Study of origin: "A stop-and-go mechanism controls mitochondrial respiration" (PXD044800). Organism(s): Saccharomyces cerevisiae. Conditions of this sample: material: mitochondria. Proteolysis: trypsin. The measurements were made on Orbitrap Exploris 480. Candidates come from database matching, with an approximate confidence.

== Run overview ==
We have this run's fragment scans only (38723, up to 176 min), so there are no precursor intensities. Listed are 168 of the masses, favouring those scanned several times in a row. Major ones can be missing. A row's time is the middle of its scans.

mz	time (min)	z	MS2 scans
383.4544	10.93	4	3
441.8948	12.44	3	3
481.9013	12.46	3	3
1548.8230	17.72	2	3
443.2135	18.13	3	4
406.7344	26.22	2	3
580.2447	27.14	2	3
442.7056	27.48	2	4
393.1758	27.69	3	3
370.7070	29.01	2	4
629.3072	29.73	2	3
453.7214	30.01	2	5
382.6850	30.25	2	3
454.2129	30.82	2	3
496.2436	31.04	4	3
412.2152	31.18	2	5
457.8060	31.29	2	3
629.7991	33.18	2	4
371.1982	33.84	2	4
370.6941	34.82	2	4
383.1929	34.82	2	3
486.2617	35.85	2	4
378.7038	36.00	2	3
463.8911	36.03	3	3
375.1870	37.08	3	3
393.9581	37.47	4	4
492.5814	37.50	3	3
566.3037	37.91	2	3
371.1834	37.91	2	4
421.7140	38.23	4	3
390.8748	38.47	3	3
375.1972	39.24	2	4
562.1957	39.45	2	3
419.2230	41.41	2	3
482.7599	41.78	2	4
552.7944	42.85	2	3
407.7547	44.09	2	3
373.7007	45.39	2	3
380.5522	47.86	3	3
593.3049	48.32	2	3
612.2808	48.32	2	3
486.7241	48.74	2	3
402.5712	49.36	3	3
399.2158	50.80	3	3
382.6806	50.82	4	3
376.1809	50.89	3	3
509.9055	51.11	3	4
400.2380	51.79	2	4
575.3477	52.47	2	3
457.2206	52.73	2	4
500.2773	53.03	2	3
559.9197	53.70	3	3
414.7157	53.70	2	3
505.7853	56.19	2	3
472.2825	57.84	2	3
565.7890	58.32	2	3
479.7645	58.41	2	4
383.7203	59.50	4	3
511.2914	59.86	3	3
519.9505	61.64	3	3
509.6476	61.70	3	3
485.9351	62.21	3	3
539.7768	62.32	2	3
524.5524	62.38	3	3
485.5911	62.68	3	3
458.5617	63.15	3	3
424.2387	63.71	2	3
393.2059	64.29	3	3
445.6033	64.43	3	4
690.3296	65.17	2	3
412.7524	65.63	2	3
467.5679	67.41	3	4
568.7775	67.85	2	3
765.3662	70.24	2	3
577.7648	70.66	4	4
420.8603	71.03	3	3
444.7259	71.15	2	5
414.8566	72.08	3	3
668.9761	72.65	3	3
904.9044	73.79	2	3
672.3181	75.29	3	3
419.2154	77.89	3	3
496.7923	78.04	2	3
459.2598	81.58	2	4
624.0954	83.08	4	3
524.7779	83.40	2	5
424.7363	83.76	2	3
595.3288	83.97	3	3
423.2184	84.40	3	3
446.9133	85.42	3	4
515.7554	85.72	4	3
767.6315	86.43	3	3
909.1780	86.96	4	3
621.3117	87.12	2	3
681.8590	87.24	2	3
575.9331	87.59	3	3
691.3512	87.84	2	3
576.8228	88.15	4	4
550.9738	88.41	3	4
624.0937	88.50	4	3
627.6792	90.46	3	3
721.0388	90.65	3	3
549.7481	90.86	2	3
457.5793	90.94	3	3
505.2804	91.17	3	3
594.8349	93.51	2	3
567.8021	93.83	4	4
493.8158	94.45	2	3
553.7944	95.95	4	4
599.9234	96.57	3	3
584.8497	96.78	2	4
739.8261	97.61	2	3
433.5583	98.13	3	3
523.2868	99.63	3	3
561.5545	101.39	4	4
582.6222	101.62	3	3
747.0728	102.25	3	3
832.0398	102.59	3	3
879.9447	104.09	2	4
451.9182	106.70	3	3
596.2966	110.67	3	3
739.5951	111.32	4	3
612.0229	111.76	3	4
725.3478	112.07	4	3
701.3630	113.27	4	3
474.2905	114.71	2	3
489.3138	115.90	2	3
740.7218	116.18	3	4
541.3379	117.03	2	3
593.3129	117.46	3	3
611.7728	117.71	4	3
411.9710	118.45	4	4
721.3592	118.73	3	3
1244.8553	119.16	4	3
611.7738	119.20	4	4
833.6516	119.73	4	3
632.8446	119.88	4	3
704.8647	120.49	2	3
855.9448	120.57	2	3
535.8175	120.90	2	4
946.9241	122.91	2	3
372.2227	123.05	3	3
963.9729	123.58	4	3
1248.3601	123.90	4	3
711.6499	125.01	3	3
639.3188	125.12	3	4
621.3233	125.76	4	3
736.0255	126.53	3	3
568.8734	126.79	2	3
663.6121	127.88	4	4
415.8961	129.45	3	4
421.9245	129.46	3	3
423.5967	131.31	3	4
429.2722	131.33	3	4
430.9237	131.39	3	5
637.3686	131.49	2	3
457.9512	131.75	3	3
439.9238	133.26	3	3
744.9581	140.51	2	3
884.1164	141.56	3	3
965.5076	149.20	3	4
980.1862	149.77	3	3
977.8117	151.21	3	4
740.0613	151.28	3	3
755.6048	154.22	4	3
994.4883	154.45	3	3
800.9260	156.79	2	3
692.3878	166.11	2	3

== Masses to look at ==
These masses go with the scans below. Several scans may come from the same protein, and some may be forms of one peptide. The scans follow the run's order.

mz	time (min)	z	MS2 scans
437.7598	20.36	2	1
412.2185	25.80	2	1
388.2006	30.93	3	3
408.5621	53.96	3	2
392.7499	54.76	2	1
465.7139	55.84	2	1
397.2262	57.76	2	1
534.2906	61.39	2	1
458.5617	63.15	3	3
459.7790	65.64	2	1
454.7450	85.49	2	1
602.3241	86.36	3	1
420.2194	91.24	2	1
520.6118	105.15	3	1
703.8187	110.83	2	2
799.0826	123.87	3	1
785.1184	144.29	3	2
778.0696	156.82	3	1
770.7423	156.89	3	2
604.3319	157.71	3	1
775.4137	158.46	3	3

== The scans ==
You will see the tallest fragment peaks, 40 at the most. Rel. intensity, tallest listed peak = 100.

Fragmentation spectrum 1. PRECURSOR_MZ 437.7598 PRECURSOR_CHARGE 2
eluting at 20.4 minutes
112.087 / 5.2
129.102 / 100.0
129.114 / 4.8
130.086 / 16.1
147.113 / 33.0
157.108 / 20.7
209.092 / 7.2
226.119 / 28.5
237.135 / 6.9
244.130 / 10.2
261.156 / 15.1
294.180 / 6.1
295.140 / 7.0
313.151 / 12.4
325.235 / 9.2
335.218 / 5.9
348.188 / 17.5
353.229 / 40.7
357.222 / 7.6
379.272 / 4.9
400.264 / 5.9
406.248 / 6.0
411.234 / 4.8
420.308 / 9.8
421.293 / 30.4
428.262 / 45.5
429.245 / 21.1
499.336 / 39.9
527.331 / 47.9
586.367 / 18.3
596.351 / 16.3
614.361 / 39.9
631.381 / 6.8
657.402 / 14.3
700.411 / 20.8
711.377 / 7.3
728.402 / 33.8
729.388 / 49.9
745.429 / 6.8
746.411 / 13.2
Rank 1: RSIAVSNK, near certain
Source protein: High-affinity hexose transporter HXT6 (HXT6, P39003) (or a close relative)
Ion assignments: [(129.102, "y1-H2O+"), (527.331, "b5+"), (428.262, "b4+"), (614.361, "b6+"), (499.336, "a5+"), (728.402, "b7+"), (147.113, "y1+"), (429.245, "precursor-NH3++"), (700.411, "a7+"), (586.367, "a6+"), (348.188, "y3+"), (596.351, "b6-H2O+"), (130.086, "y1-NH3+"), (261.156, "y2+"), (244.130, "y2-NH3+"), (357.222, "b3+"), (711.377, "b7-NH3+"), (631.381, "y6+"), (400.264, "a4+"), (112.087, "imm(R-NH3)"), (411.234, "b4-NH3+"), (129.114, "a1+")]

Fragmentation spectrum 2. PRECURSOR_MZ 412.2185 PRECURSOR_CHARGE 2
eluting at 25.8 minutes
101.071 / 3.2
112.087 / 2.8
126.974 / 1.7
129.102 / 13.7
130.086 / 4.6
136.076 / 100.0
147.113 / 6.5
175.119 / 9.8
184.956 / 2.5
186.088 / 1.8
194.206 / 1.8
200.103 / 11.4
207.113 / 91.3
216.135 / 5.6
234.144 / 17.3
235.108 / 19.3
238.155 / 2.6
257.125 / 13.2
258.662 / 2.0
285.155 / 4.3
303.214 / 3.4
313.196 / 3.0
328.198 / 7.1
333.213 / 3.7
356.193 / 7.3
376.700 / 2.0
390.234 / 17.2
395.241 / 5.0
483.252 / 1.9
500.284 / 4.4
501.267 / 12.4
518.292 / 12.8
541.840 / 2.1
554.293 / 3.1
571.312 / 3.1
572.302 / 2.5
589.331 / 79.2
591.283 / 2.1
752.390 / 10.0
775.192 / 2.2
Rank 1: AYAQGVSK, near certain
Source protein: Citrate synthase, mitochondrial (CIT1, P00890)
Ion assignments: [(136.076, "imm(Y)"), (207.113, "a2+"), (589.331, "y6+"), (235.108, "b2+"), (234.144, "y2+"), (390.234, "y4+"), (129.102, "y1-H2O+"), (257.125, "internal AQG"), (518.292, "y5+"), (501.267, "y5-NH3+"), (200.103, "internal AQ"), (752.390, "y7+"), (356.193, "internal AQGV"), (147.113, "y1+"), (216.135, "y2-H2O+"), (130.086, "y1-NH3+"), (500.284, "y5-H2O+"), (285.155, "internal QGV"), (333.213, "y3+"), (101.071, "imm(Q)"), (572.302, "y6-NH3+"), (376.700, "y7++"), (186.088, "internal QG")]

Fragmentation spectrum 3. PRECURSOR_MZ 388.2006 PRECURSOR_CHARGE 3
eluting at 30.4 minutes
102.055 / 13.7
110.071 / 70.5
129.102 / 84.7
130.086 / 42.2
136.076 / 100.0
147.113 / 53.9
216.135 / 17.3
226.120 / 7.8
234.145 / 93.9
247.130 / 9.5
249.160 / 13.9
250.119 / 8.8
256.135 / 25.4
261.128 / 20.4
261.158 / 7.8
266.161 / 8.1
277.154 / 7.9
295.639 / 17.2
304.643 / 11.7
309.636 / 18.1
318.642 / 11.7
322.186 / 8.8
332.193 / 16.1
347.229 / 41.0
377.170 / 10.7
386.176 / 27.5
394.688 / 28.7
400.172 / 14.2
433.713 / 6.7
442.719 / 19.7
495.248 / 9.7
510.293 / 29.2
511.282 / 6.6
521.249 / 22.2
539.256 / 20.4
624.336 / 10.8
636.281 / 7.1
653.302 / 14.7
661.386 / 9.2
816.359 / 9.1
Rank 1: HKDGTNYLSK, near certain
Source protein: High-affinity hexose transporter HXT6 (HXT6, P39003) (or a close relative)
Ion assignments: [(136.076, "imm(Y)"), (234.145, "y2+"), (129.102, "y1-H2O+"), (110.071, "imm(H)"), (147.113, "y1+"), (130.086, "y1-NH3+"), (347.229, "y3+"), (510.293, "y4+"), (521.249, "b5-H2O+"), (261.128, "b5-H2O++"), (539.256, "b5+"), (216.135, "y2-H2O+"), (653.302, "b6+"), (400.172, "b7-NH3++"), (249.160, "internal YL-CO"), (318.642, "b6-NH3++"), (624.336, "y5+"), (816.359, "b7+"), (266.161, "b2+"), (277.154, "internal YL")]

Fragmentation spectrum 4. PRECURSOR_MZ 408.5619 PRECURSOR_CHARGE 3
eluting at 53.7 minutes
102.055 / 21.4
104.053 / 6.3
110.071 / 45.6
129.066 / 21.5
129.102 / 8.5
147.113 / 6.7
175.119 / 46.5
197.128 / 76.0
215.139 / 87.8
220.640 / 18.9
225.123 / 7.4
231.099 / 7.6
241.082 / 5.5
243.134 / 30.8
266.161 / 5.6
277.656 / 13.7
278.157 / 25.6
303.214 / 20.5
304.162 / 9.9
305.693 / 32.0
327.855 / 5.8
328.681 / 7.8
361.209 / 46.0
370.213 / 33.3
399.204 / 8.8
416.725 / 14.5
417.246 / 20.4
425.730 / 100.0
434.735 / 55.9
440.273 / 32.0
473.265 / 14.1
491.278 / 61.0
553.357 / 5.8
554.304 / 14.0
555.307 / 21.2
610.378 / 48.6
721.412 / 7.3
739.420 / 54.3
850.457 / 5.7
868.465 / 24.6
Rank 1: EILEEGLHKR, near certain
Source protein: Alanine--glyoxylate aminotransferase 1 (AGX1, P43567)
Ion assignments: [(425.730, "y7-H2O++"), (215.139, "a2+"), (491.278, "y8++"), (434.735, "y7++"), (739.420, "y6+"), (610.378, "y5+"), (175.119, "y1+"), (361.209, "y6-H2O++"), (110.071, "imm(H)"), (370.213, "y6++"), (305.693, "y5++"), (440.273, "y3+"), (243.134, "b2+"), (868.465, "y7+"), (102.055, "a1+"), (303.214, "y2+"), (220.640, "y3++"), (225.123, "b2-H2O+"), (721.412, "y6-H2O+"), (327.855, "y8+++"), (553.357, "y4+"), (850.457, "y7-H2O+"), (266.161, "internal HK")]

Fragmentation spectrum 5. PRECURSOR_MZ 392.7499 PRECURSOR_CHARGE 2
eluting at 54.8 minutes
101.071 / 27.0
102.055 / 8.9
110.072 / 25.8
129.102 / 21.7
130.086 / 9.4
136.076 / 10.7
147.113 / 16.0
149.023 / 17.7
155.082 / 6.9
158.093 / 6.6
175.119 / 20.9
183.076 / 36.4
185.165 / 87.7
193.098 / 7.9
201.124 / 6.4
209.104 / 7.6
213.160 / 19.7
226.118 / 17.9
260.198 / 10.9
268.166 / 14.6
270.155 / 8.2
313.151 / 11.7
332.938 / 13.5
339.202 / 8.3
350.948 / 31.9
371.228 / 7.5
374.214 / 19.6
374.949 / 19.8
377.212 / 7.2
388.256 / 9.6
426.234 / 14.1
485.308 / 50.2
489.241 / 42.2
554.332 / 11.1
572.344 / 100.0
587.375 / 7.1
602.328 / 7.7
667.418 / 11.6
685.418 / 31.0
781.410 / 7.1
Rank 1: VLSPQLK, near certain
Source protein: Small ribosomal subunit protein mS45 (MRPS35, P53292)
Ion assignments: [(572.344, "y5+"), (185.165, "a2+"), (485.308, "y4+"), (685.418, "y6+"), (101.071, "imm(Q)"), (129.102, "y1-H2O+"), (213.160, "b2+"), (226.118, "internal PQ"), (147.113, "y1+"), (426.234, "internal LSPQ"), (313.151, "internal SPQ"), (667.418, "y6-H2O+"), (554.332, "y5-H2O+"), (260.198, "y2+"), (388.256, "y3+"), (130.086, "y1-NH3+"), (339.202, "internal PQL"), (371.228, "y3-NH3+"), (201.124, "internal LS")]

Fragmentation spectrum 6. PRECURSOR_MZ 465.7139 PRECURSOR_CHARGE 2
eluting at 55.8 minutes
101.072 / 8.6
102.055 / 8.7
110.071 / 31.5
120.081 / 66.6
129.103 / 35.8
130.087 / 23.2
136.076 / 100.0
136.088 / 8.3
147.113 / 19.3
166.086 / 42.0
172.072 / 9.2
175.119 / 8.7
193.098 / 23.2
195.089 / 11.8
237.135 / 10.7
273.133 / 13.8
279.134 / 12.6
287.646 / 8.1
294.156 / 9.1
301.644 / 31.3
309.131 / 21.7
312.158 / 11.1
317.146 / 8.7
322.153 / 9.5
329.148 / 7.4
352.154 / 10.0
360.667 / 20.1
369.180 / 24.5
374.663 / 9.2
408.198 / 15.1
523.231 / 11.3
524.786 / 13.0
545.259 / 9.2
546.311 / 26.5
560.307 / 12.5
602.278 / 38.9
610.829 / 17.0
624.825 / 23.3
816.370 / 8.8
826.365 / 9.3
Rank 1: NGHVHGYF, near certain
Source protein: Alanine--glyoxylate aminotransferase 1 (AGX1, P43567)
Ion assignments: [(136.076, "imm(Y)"), (120.081, "imm(F)"), (166.086, "y1+"), (602.278, "b6+"), (110.071, "imm(H)"), (301.644, "b6++"), (309.131, "b3+"), (408.198, "b4+"), (273.133, "b5++"), (195.089, "internal GH"), (523.231, "y4+"), (237.135, "internal HV"), (374.663, "b7-NH3++"), (172.072, "b2+"), (545.259, "b5+"), (294.156, "internal GHV"), (816.370, "y7+"), (329.148, "y2+")]

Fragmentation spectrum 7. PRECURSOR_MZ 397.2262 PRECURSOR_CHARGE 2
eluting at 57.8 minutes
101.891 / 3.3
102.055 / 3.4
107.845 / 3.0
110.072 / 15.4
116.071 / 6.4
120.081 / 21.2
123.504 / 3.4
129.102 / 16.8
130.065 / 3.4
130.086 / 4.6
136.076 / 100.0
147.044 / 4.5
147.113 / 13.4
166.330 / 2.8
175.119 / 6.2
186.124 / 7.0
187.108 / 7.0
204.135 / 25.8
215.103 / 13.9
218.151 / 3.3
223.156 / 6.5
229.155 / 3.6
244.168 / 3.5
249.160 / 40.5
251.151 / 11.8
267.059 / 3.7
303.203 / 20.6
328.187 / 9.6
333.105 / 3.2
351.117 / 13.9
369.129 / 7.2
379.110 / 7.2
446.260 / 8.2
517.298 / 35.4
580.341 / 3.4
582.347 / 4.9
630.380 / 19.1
Rank 1: YLAE[+14.0157]VGK, very likely
Source protein: High-affinity hexose transporter HXT6 (HXT6, P39003) (or a close relative)
Ion assignments: [(136.076, "imm(Y)"), (249.160, "a2+"), (517.298, "y5+"), (204.135, "y2+"), (303.203, "y3+"), (630.380, "y6+"), (129.102, "y1-H2O+"), (215.103, "internal AE[+14.0157]"), (147.113, "y1+"), (328.187, "internal LAE[+14.0157]"), (446.260, "y4+"), (187.108, "y2-NH3+"), (186.124, "y2-H2O+"), (130.086, "y1-NH3+")]

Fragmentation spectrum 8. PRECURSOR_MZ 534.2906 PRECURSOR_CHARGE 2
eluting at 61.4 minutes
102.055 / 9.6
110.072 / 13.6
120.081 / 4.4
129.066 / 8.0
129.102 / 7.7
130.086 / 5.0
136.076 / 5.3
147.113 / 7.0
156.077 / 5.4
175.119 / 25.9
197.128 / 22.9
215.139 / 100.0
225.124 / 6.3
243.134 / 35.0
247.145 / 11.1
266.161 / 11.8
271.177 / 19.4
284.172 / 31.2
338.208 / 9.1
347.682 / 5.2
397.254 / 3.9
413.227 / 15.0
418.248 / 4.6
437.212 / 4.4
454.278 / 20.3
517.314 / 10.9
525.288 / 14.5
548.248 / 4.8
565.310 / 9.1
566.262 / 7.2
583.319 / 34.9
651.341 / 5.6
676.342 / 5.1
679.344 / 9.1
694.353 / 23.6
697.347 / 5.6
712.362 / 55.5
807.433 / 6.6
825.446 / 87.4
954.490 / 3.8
Compared with scan 4, the neutral mass is about 156.10 Da lighter. The peaks in common include that scan's b2+. Shifted by that mass: scan 4's y2+ to 147.113 (y1+ here), y3+ to 284.172 (y2+ here), y4+ to 397.254 (y3+ here), y5+ to 454.278 (y4+ here), y6+ to 583.319 (y5+ here).
Rank 1: EILEEGLHK, near certain
Source protein: Alanine--glyoxylate aminotransferase 1 (AGX1, P43567)
Ion assignments: [(215.139, "a2+"), (825.446, "y7+"), (712.362, "y6+"), (243.134, "b2+"), (583.319, "y5+"), (284.172, "y2+"), (694.353, "y6-H2O+"), (454.278, "y4+"), (413.227, "y7++"), (525.288, "precursor-H2O++"), (110.072, "imm(H)"), (266.161, "y2-H2O+"), (102.055, "a1+"), (338.208, "b3-H2O+"), (565.310, "y5-H2O+"), (129.102, "y1-H2O+"), (147.113, "y1+"), (807.433, "y7-H2O+"), (225.124, "b2-H2O+"), (347.682, "y6-H2O++"), (130.086, "y1-NH3+"), (437.212, "internal EGLH"), (397.254, "y3+")]

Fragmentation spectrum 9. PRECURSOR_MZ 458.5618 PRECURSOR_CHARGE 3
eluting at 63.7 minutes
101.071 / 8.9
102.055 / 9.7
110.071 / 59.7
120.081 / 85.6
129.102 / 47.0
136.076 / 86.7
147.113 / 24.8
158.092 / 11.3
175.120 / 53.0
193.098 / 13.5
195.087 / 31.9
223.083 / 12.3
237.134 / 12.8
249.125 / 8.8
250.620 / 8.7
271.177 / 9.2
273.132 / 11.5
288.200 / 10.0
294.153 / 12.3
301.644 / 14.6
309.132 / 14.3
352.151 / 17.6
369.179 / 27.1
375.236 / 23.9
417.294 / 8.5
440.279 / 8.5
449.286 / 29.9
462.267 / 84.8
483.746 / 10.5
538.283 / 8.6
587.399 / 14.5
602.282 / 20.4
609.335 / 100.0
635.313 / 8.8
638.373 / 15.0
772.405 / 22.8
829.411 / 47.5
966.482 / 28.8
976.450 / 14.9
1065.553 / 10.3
Relative to scan 6, this peptide measures about 443.25 Da heavier. The peaks in common include that scan's b3+, b5++, b6+ and b6++. Shifted by that mass: that scan's y1+ to 609.335 (y5+ here), y2+ to 772.405 (y6+ here), y4+ to 966.482 (y8+ here).
Rank 1: NGHVHGYFSSLR, near certain
Source protein: Alanine--glyoxylate aminotransferase 1 (AGX1, P43567)
Ion assignments: [(609.335, "y5+"), (136.076, "imm(Y)"), (120.081, "imm(F)"), (462.267, "y4+"), (110.071, "imm(H)"), (175.120, "y1+"), (829.411, "y7+"), (195.087, "internal GH"), (966.482, "y8+"), (375.236, "y3+"), (772.405, "y6+"), (602.282, "b6+"), (301.644, "b6++"), (309.132, "b3+"), (237.134, "internal HV"), (273.132, "b5++"), (158.092, "y1-NH3+"), (483.746, "y8++"), (1065.553, "y9+"), (288.200, "y2+"), (271.177, "y2-NH3+")]

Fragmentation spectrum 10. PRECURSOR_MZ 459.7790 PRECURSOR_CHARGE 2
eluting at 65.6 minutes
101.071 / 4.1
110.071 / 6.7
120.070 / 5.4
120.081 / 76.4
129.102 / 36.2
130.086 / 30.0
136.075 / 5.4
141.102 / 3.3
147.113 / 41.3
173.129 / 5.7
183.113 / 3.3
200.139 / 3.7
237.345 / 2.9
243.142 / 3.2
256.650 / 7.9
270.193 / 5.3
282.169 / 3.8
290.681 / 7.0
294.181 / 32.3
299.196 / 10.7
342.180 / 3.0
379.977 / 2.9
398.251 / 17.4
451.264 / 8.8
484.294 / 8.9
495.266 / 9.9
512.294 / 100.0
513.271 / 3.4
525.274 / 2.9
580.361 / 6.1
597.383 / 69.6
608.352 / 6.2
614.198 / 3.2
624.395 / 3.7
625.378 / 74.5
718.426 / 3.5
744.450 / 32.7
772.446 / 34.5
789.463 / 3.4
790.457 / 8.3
Rank 1: RLQNIFK, near certain
Source protein: Small ribosomal subunit protein mS45 (MRPS35, P53292)
Ion assignments: [(512.294, "b4+"), (120.081, "imm(F)"), (625.378, "b5+"), (597.383, "a5+"), (147.113, "y1+"), (129.102, "y1-H2O+"), (772.446, "b6+"), (744.450, "a6+"), (294.181, "y2+"), (130.086, "y1-NH3+"), (398.251, "b3+"), (495.266, "b4-NH3+"), (451.264, "precursor-NH3++"), (256.650, "b4++"), (608.352, "b5-NH3+"), (270.193, "b2+"), (101.071, "imm(Q)")]

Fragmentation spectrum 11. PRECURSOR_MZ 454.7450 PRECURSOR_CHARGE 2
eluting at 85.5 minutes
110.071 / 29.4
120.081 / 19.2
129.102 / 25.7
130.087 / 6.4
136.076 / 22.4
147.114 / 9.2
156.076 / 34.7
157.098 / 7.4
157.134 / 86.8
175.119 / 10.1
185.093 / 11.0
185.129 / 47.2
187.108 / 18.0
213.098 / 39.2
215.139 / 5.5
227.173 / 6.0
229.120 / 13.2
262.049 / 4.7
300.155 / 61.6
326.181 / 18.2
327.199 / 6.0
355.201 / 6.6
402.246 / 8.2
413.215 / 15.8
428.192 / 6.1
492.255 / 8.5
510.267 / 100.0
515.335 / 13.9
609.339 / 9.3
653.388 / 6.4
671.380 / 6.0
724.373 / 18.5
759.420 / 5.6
Rank 1: ALDVPSLGH, near certain
Source protein: Alanine--glyoxylate aminotransferase 1 (AGX1, P43567)
Ion assignments: [(510.267, "y5+"), (157.134, "a2+"), (300.155, "b3+"), (185.129, "b2+"), (213.098, "y2+"), (156.076, "y1+"), (110.071, "imm(H)"), (326.181, "y3+"), (413.215, "y4+"), (229.120, "internal LD"), (185.093, "internal PS"), (609.339, "y6+"), (492.255, "y5-H2O+"), (157.098, "internal PS-CO")]

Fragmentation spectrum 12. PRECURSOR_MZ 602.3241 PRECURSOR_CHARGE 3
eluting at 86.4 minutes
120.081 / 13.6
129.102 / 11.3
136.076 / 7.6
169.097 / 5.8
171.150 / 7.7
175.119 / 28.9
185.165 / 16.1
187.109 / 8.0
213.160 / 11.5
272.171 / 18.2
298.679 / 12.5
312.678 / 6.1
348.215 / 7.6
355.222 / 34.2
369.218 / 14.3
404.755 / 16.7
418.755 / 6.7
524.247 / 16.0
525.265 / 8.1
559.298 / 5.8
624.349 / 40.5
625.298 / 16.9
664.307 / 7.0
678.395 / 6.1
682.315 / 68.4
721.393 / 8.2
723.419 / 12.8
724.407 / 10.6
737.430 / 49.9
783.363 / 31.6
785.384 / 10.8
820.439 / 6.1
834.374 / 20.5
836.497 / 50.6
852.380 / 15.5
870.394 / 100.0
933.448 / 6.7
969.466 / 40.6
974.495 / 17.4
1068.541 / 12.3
Rank 1: APNKNVLVVSTGTFSDR, near certain
Source protein: Alanine--glyoxylate aminotransferase 1 (AGX1, P43567)
Ion assignments: [(870.394, "y8+"), (682.315, "y6+"), (836.497, "b8+"), (737.430, "b7+"), (969.466, "y9+"), (624.349, "b6+"), (783.363, "y7+"), (175.119, "y1+"), (625.298, "y5+"), (185.165, "internal VL-CO"), (524.247, "y4+"), (852.380, "y8-H2O+"), (369.218, "b7++"), (120.081, "imm(F)"), (1068.541, "y10+"), (213.160, "internal VL"), (187.109, "internal VS"), (664.307, "y6-H2O+"), (418.755, "b8++"), (312.678, "b6++"), (169.097, "b2+")]

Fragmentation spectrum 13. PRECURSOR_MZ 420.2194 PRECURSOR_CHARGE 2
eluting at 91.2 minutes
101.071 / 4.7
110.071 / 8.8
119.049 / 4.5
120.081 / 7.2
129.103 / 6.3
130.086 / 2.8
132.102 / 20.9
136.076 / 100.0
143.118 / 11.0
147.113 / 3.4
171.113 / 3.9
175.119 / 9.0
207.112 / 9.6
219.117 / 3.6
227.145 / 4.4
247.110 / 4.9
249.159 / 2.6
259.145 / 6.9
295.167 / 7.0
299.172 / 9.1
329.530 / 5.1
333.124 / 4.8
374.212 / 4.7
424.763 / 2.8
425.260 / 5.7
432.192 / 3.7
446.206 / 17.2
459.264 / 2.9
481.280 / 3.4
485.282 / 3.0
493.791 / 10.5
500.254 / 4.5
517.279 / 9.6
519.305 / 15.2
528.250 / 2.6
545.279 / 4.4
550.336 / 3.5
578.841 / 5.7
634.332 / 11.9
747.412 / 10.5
Rank 1: LGQM[+15.9949]VYI, near certain
Source protein: Small ribosomal subunit protein mS45 (MRPS35, P53292)
Ion assignments: [(136.076, "imm(Y)"), (132.102, "y1+"), (446.206, "b4+"), (143.118, "a2+"), (517.279, "a5+"), (299.172, "b3+"), (295.167, "y2+"), (247.110, "internal M[+15.9949]V"), (333.124, "internal GQM[+15.9949]"), (101.071, "imm(Q)"), (545.279, "b5+"), (171.113, "b2+"), (432.192, "internal GQM[+15.9949]V"), (219.117, "internal M[+15.9949]V-CO"), (481.280, "b5-CH4SO+"), (528.250, "b5-NH3+")]

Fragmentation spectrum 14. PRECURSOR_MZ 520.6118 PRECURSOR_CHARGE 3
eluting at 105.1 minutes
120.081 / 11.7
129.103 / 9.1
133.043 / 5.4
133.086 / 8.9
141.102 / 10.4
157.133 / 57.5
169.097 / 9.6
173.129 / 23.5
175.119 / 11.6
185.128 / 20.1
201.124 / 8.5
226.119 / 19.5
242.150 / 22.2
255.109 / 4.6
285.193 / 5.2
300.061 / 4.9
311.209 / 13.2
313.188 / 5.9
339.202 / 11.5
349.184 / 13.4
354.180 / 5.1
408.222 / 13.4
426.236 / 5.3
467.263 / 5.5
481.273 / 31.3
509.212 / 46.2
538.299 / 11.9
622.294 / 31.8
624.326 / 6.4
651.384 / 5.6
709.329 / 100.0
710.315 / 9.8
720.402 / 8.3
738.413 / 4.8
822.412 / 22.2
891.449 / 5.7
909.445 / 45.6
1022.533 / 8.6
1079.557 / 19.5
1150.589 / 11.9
Rank 1: AIGAPAGLSISLC[+57.0215]SSR, near certain
Source protein: Alanine--glyoxylate aminotransferase 1 (AGX1, P43567)
Ion assignments: [(709.329, "y6+"), (157.133, "a2+"), (509.212, "y4+"), (909.445, "y8+"), (622.294, "y5+"), (481.273, "b6+"), (173.129, "internal LS-CO"), (242.150, "b3+"), (822.412, "y7+"), (185.128, "b2+"), (1079.557, "y10+"), (226.119, "internal GAP"), (349.184, "y3+"), (538.299, "b7+"), (1150.589, "y11+"), (175.119, "y1+"), (339.202, "internal IGAP"), (141.102, "internal AP-CO"), (169.097, "internal AP"), (1022.533, "y9+"), (201.124, "internal LS"), (720.402, "b9-H2O+"), (624.326, "y12++"), (313.188, "b4+"), (651.384, "b8+"), (133.043, "imm(C(cam))"), (426.236, "internal PAGLS"), (285.193, "a4+"), (738.413, "b9+"), (255.109, "y4++")]

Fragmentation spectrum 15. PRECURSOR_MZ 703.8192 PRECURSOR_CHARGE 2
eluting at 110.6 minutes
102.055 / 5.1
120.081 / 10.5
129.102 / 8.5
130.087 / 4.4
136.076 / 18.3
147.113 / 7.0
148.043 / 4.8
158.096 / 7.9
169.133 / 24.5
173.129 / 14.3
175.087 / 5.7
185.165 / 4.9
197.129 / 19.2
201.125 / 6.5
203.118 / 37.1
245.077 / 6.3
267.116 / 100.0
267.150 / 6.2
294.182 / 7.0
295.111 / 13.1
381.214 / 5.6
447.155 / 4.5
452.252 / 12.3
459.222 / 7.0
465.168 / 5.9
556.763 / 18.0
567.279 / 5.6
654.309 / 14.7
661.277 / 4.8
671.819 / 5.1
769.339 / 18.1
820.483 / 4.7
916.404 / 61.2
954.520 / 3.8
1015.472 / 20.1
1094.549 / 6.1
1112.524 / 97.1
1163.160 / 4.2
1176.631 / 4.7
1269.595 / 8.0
Rank 1: M[+15.9949]FPVFDSDASFK, near certain
Source protein: Small ribosomal subunit protein mS45 (MRPS35, P53292)
Ion assignments: [(267.116, "a2+"), (1112.524, "y10+"), (916.404, "y8+"), (169.133, "internal PV-CO"), (1015.472, "y9+"), (197.129, "internal PV"), (769.339, "y7+"), (556.763, "y10++"), (654.309, "y6+"), (295.111, "b2+"), (452.252, "y4+"), (120.081, "imm(F)"), (129.102, "y1-H2O+"), (147.113, "y1+"), (459.222, "internal PVFD"), (294.182, "y2+"), (381.214, "y3+"), (567.279, "y5+"), (671.819, "precursor-CH4SO++"), (130.087, "y1-NH3+")]

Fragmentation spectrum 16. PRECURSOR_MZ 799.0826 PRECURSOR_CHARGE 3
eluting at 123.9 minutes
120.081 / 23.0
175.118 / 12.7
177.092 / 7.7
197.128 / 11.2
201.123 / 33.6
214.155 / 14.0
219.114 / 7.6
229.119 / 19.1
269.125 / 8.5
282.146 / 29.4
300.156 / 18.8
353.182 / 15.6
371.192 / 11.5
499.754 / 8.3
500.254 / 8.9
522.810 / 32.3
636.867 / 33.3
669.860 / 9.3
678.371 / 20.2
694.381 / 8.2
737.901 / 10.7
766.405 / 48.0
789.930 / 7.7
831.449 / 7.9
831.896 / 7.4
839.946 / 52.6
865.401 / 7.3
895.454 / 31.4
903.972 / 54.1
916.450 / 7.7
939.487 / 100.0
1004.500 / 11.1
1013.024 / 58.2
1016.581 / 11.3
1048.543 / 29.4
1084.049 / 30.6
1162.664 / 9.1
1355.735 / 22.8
Rank 1: not identified

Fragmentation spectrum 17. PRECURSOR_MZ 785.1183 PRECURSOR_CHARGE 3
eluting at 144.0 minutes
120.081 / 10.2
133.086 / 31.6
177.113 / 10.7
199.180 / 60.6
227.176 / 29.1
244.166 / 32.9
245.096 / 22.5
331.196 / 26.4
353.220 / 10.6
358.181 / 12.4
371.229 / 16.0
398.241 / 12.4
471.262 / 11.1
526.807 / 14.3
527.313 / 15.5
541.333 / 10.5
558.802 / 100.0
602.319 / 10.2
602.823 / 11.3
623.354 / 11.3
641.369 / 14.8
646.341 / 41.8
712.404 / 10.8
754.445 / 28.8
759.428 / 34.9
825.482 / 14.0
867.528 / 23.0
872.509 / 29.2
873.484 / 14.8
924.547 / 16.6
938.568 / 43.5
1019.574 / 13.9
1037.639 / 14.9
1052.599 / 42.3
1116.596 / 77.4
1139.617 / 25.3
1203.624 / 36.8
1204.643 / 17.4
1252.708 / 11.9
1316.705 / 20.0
Rank 1: IISGLGVGGIAVLSPM[+15.9949]LISEVSPK, near certain
Source protein: High-affinity hexose transporter HXT6 (HXT6, P39003) (or a close relative)
Ion assignments: [(558.802, "y10++"), (1116.596, "y10+"), (199.180, "a2+"), (938.568, "b11+"), (1052.599, "y10-CH4SO+"), (646.341, "y6+"), (1203.624, "y11+"), (759.428, "y7+"), (244.166, "y2+"), (872.509, "y8+"), (227.176, "b2+"), (754.445, "b9+"), (331.196, "y3+"), (867.528, "b10+"), (245.096, "internal PM[+15.9949]"), (1316.705, "y12+"), (371.229, "b4+"), (1037.639, "b12+"), (358.181, "internal PM[+15.9949]L"), (1252.708, "y12-CH4SO+"), (602.823, "y11++ 13C"), (471.262, "internal PM[+15.9949]LI"), (353.220, "b4-H2O+"), (541.333, "b6+"), (602.319, "y11++")]

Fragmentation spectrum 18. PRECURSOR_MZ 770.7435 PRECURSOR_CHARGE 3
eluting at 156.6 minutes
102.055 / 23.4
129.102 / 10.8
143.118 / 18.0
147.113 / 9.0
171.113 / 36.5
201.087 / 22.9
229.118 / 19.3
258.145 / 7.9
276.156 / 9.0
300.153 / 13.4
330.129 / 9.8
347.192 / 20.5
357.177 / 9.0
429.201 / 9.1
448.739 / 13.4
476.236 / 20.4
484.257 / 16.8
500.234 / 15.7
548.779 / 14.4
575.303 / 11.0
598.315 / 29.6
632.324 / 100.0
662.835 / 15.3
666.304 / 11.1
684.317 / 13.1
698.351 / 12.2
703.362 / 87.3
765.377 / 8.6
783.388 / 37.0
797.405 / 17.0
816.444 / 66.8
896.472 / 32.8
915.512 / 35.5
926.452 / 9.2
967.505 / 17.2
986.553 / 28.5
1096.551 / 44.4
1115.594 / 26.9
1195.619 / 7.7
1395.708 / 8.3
Rank 1: VAVDDPSVLAEVEAVLAGVEAEK, near certain
Source protein: High-affinity hexose transporter HXT6 (HXT6, P39003) (or a close relative)
Ion assignments: [(632.324, "y6+"), (703.362, "y7+"), (816.444, "y8+"), (1096.551, "b11+"), (783.388, "b8+"), (171.113, "b2+"), (915.512, "y9+"), (896.472, "b9+"), (986.553, "y10+"), (1115.594, "y11+"), (102.055, "imm(E)"), (201.087, "internal AE"), (347.192, "y3+"), (476.236, "y4+"), (229.118, "internal EV"), (143.118, "a2+"), (967.505, "b10+"), (500.234, "b5+"), (300.153, "internal AEV"), (684.317, "b7+"), (666.304, "b7-H2O+"), (575.303, "y5+"), (129.102, "y1-H2O+"), (330.129, "internal VDD"), (429.201, "internal AEVE"), (147.113, "y1+"), (357.177, "internal AGVE"), (276.156, "y2+"), (765.377, "b8-H2O+"), (1395.708, "b14+"), (258.145, "y2-H2O+"), (1195.619, "b12+")]

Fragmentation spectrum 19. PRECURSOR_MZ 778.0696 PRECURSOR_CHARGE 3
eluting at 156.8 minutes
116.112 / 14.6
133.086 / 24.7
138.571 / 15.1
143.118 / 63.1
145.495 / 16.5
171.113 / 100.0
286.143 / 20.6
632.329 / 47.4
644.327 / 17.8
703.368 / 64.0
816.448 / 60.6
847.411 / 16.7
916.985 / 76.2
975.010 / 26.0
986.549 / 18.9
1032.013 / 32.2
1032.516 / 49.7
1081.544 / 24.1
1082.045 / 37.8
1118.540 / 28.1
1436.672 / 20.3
Rank 1: VAVDDPSVLAEVEAVLAGVEAEK plus a sodium ion in place of a proton (+21.982 Da), site not determined, toss-up
Source protein: High-affinity hexose transporter HXT6 (HXT6, P39003) (or a close relative), if the peptide is right
Ion assignments: [(171.113, "b2+"), (916.985, "y18++"), (703.368, "y7+"), (143.118, "a2+"), (816.448, "y8+"), (1032.516, "y20++ 13C"), (632.329, "y6+"), (1082.045, "y21++ 13C"), (1032.013, "y20++"), (1118.540, "b11+"), (1081.544, "y21++"), (286.143, "internal AVD"), (986.549, "y10+")]

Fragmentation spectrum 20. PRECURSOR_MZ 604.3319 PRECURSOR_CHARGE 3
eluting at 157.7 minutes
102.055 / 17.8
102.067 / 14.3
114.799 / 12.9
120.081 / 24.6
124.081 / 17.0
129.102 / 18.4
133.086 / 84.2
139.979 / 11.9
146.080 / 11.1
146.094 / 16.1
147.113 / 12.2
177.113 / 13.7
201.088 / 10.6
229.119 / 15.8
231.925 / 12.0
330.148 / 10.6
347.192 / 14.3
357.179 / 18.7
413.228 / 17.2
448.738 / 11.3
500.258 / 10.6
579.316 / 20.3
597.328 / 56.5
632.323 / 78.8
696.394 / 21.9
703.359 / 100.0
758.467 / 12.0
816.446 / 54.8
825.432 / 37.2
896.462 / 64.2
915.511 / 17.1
Against scan 18, this peptide measures about 499.23 Da lighter. Recurring here: that scan's y1+, y3+, y6+, y7+, y8+ and y9+. Shifted by that mass: that scan's b11+ to 597.328 (b6+ here), b12+ to 696.394 (b7+ here), b14+ to 896.462 (b9+ here).
Rank 1: PSVLAEVEAVLAGVEAEK, near certain
Source protein: High-affinity hexose transporter HXT6 (HXT6, P39003) (or a close relative)
Ion assignments: [(703.359, "y7+"), (632.323, "y6+"), (896.462, "b9+"), (597.328, "b6+"), (816.446, "y8+"), (825.432, "b8+"), (696.394, "b7+"), (579.316, "b6-H2O+"), (357.179, "internal AGVE"), (129.102, "y1-H2O+"), (102.055, "imm(E)"), (915.511, "y9+"), (229.119, "internal EV"), (347.192, "y3+"), (147.113, "y1+"), (201.088, "internal AE")]

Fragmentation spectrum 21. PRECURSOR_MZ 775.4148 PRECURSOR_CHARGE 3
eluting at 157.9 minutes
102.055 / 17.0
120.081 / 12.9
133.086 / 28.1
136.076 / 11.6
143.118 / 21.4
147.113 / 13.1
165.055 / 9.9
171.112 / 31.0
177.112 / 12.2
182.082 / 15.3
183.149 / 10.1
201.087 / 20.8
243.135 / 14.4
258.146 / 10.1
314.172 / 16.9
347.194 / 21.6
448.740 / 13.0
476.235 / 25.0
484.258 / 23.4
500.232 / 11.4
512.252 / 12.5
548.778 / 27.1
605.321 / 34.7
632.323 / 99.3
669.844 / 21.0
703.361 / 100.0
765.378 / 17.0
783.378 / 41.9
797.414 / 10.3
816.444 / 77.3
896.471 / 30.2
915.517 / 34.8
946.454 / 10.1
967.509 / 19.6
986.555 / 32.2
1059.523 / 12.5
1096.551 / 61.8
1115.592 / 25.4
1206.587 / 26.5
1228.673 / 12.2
Rank 1: VAVDDPSVLAEVEAVLAGIEAEK, very likely
Source protein: a variant or close relative of High-affinity hexose transporter HXT6 (HXT6, P39003)
Ion assignments: [(1096.551, "b11+"), (783.378, "b8+"), (171.112, "b2+"), (896.471, "b9+"), (476.235, "y4+"), (347.194, "y3+"), (143.118, "a2+"), (967.509, "b10+"), (102.055, "imm(E)"), (765.378, "b8-H2O+"), (314.172, "internal LAE"), (147.113, "y1+"), (1228.673, "y12+"), (500.232, "b5+"), (258.146, "y2-H2O+")]

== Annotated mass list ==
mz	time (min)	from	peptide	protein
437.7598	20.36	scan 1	RSIAVSNK	HXT6 (or a close relative)
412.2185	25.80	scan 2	AYAQGVSK	CIT1
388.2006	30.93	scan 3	HKDGTNYLSK	HXT6 (or a close relative)
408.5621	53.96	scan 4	EILEEGLHKR	AGX1
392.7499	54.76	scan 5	VLSPQLK	MRPS35
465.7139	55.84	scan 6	NGHVHGYF	AGX1
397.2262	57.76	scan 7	YLAE[+14.0157]VGK	HXT6 (or a close relative)
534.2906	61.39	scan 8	EILEEGLHK	AGX1
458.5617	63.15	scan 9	NGHVHGYFSSLR	AGX1
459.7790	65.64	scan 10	RLQNIFK	MRPS35
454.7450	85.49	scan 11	ALDVPSLGH	AGX1
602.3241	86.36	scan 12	APNKNVLVVSTGTFSDR	AGX1
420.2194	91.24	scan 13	LGQM[+15.9949]VYI	MRPS35
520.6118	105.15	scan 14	AIGAPAGLSISLC[+57.0215]SSR	AGX1
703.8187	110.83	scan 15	M[+15.9949]FPVFDSDASFK	MRPS35
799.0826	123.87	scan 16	not assigned	-
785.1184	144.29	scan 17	IISGLGVGGIAVLSPM[+15.9949]LISEVSPK	HXT6 (or a close relative)
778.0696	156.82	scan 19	VAVDDPSVLAEVEAVLAGVEAEK, carrying a sodium ion in place of a proton (+21.982 Da) at an undetermined site (only a guess)	HXT6 (or a close relative), if the peptide is right
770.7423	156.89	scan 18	VAVDDPSVLAEVEAVLAGVEAEK	HXT6 (or a close relative)
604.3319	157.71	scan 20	PSVLAEVEAVLAGVEAEK	HXT6 (or a close relative)
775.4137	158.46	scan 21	VAVDDPSVLAEVEAVLAGIEAEK	a variant or close relative of HXT6

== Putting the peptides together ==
- Scans 1, 3, 7, 17, 18, 20 and 21: 7 peptides of High-affinity hexose transporter HXT6 (HXT6, P39003) or of its close relatives. Scan 19 may belong here too.
- Scans 4, 6, 8, 9, 11, 12 and 14: 7 peptides of Alanine--glyoxylate aminotransferase 1 (AGX1, P43567). These scans cover residues 23-31, 84-100, 202-217, 228-239 and 273-282 of its 385 residues.
- Scans 5, 10, 13 and 15: 4 peptides of Small ribosomal subunit protein mS45 (MRPS35, P53292). These scans cover residues 124-130, 148-154, 215-226 and 339-345 of its 345 residues.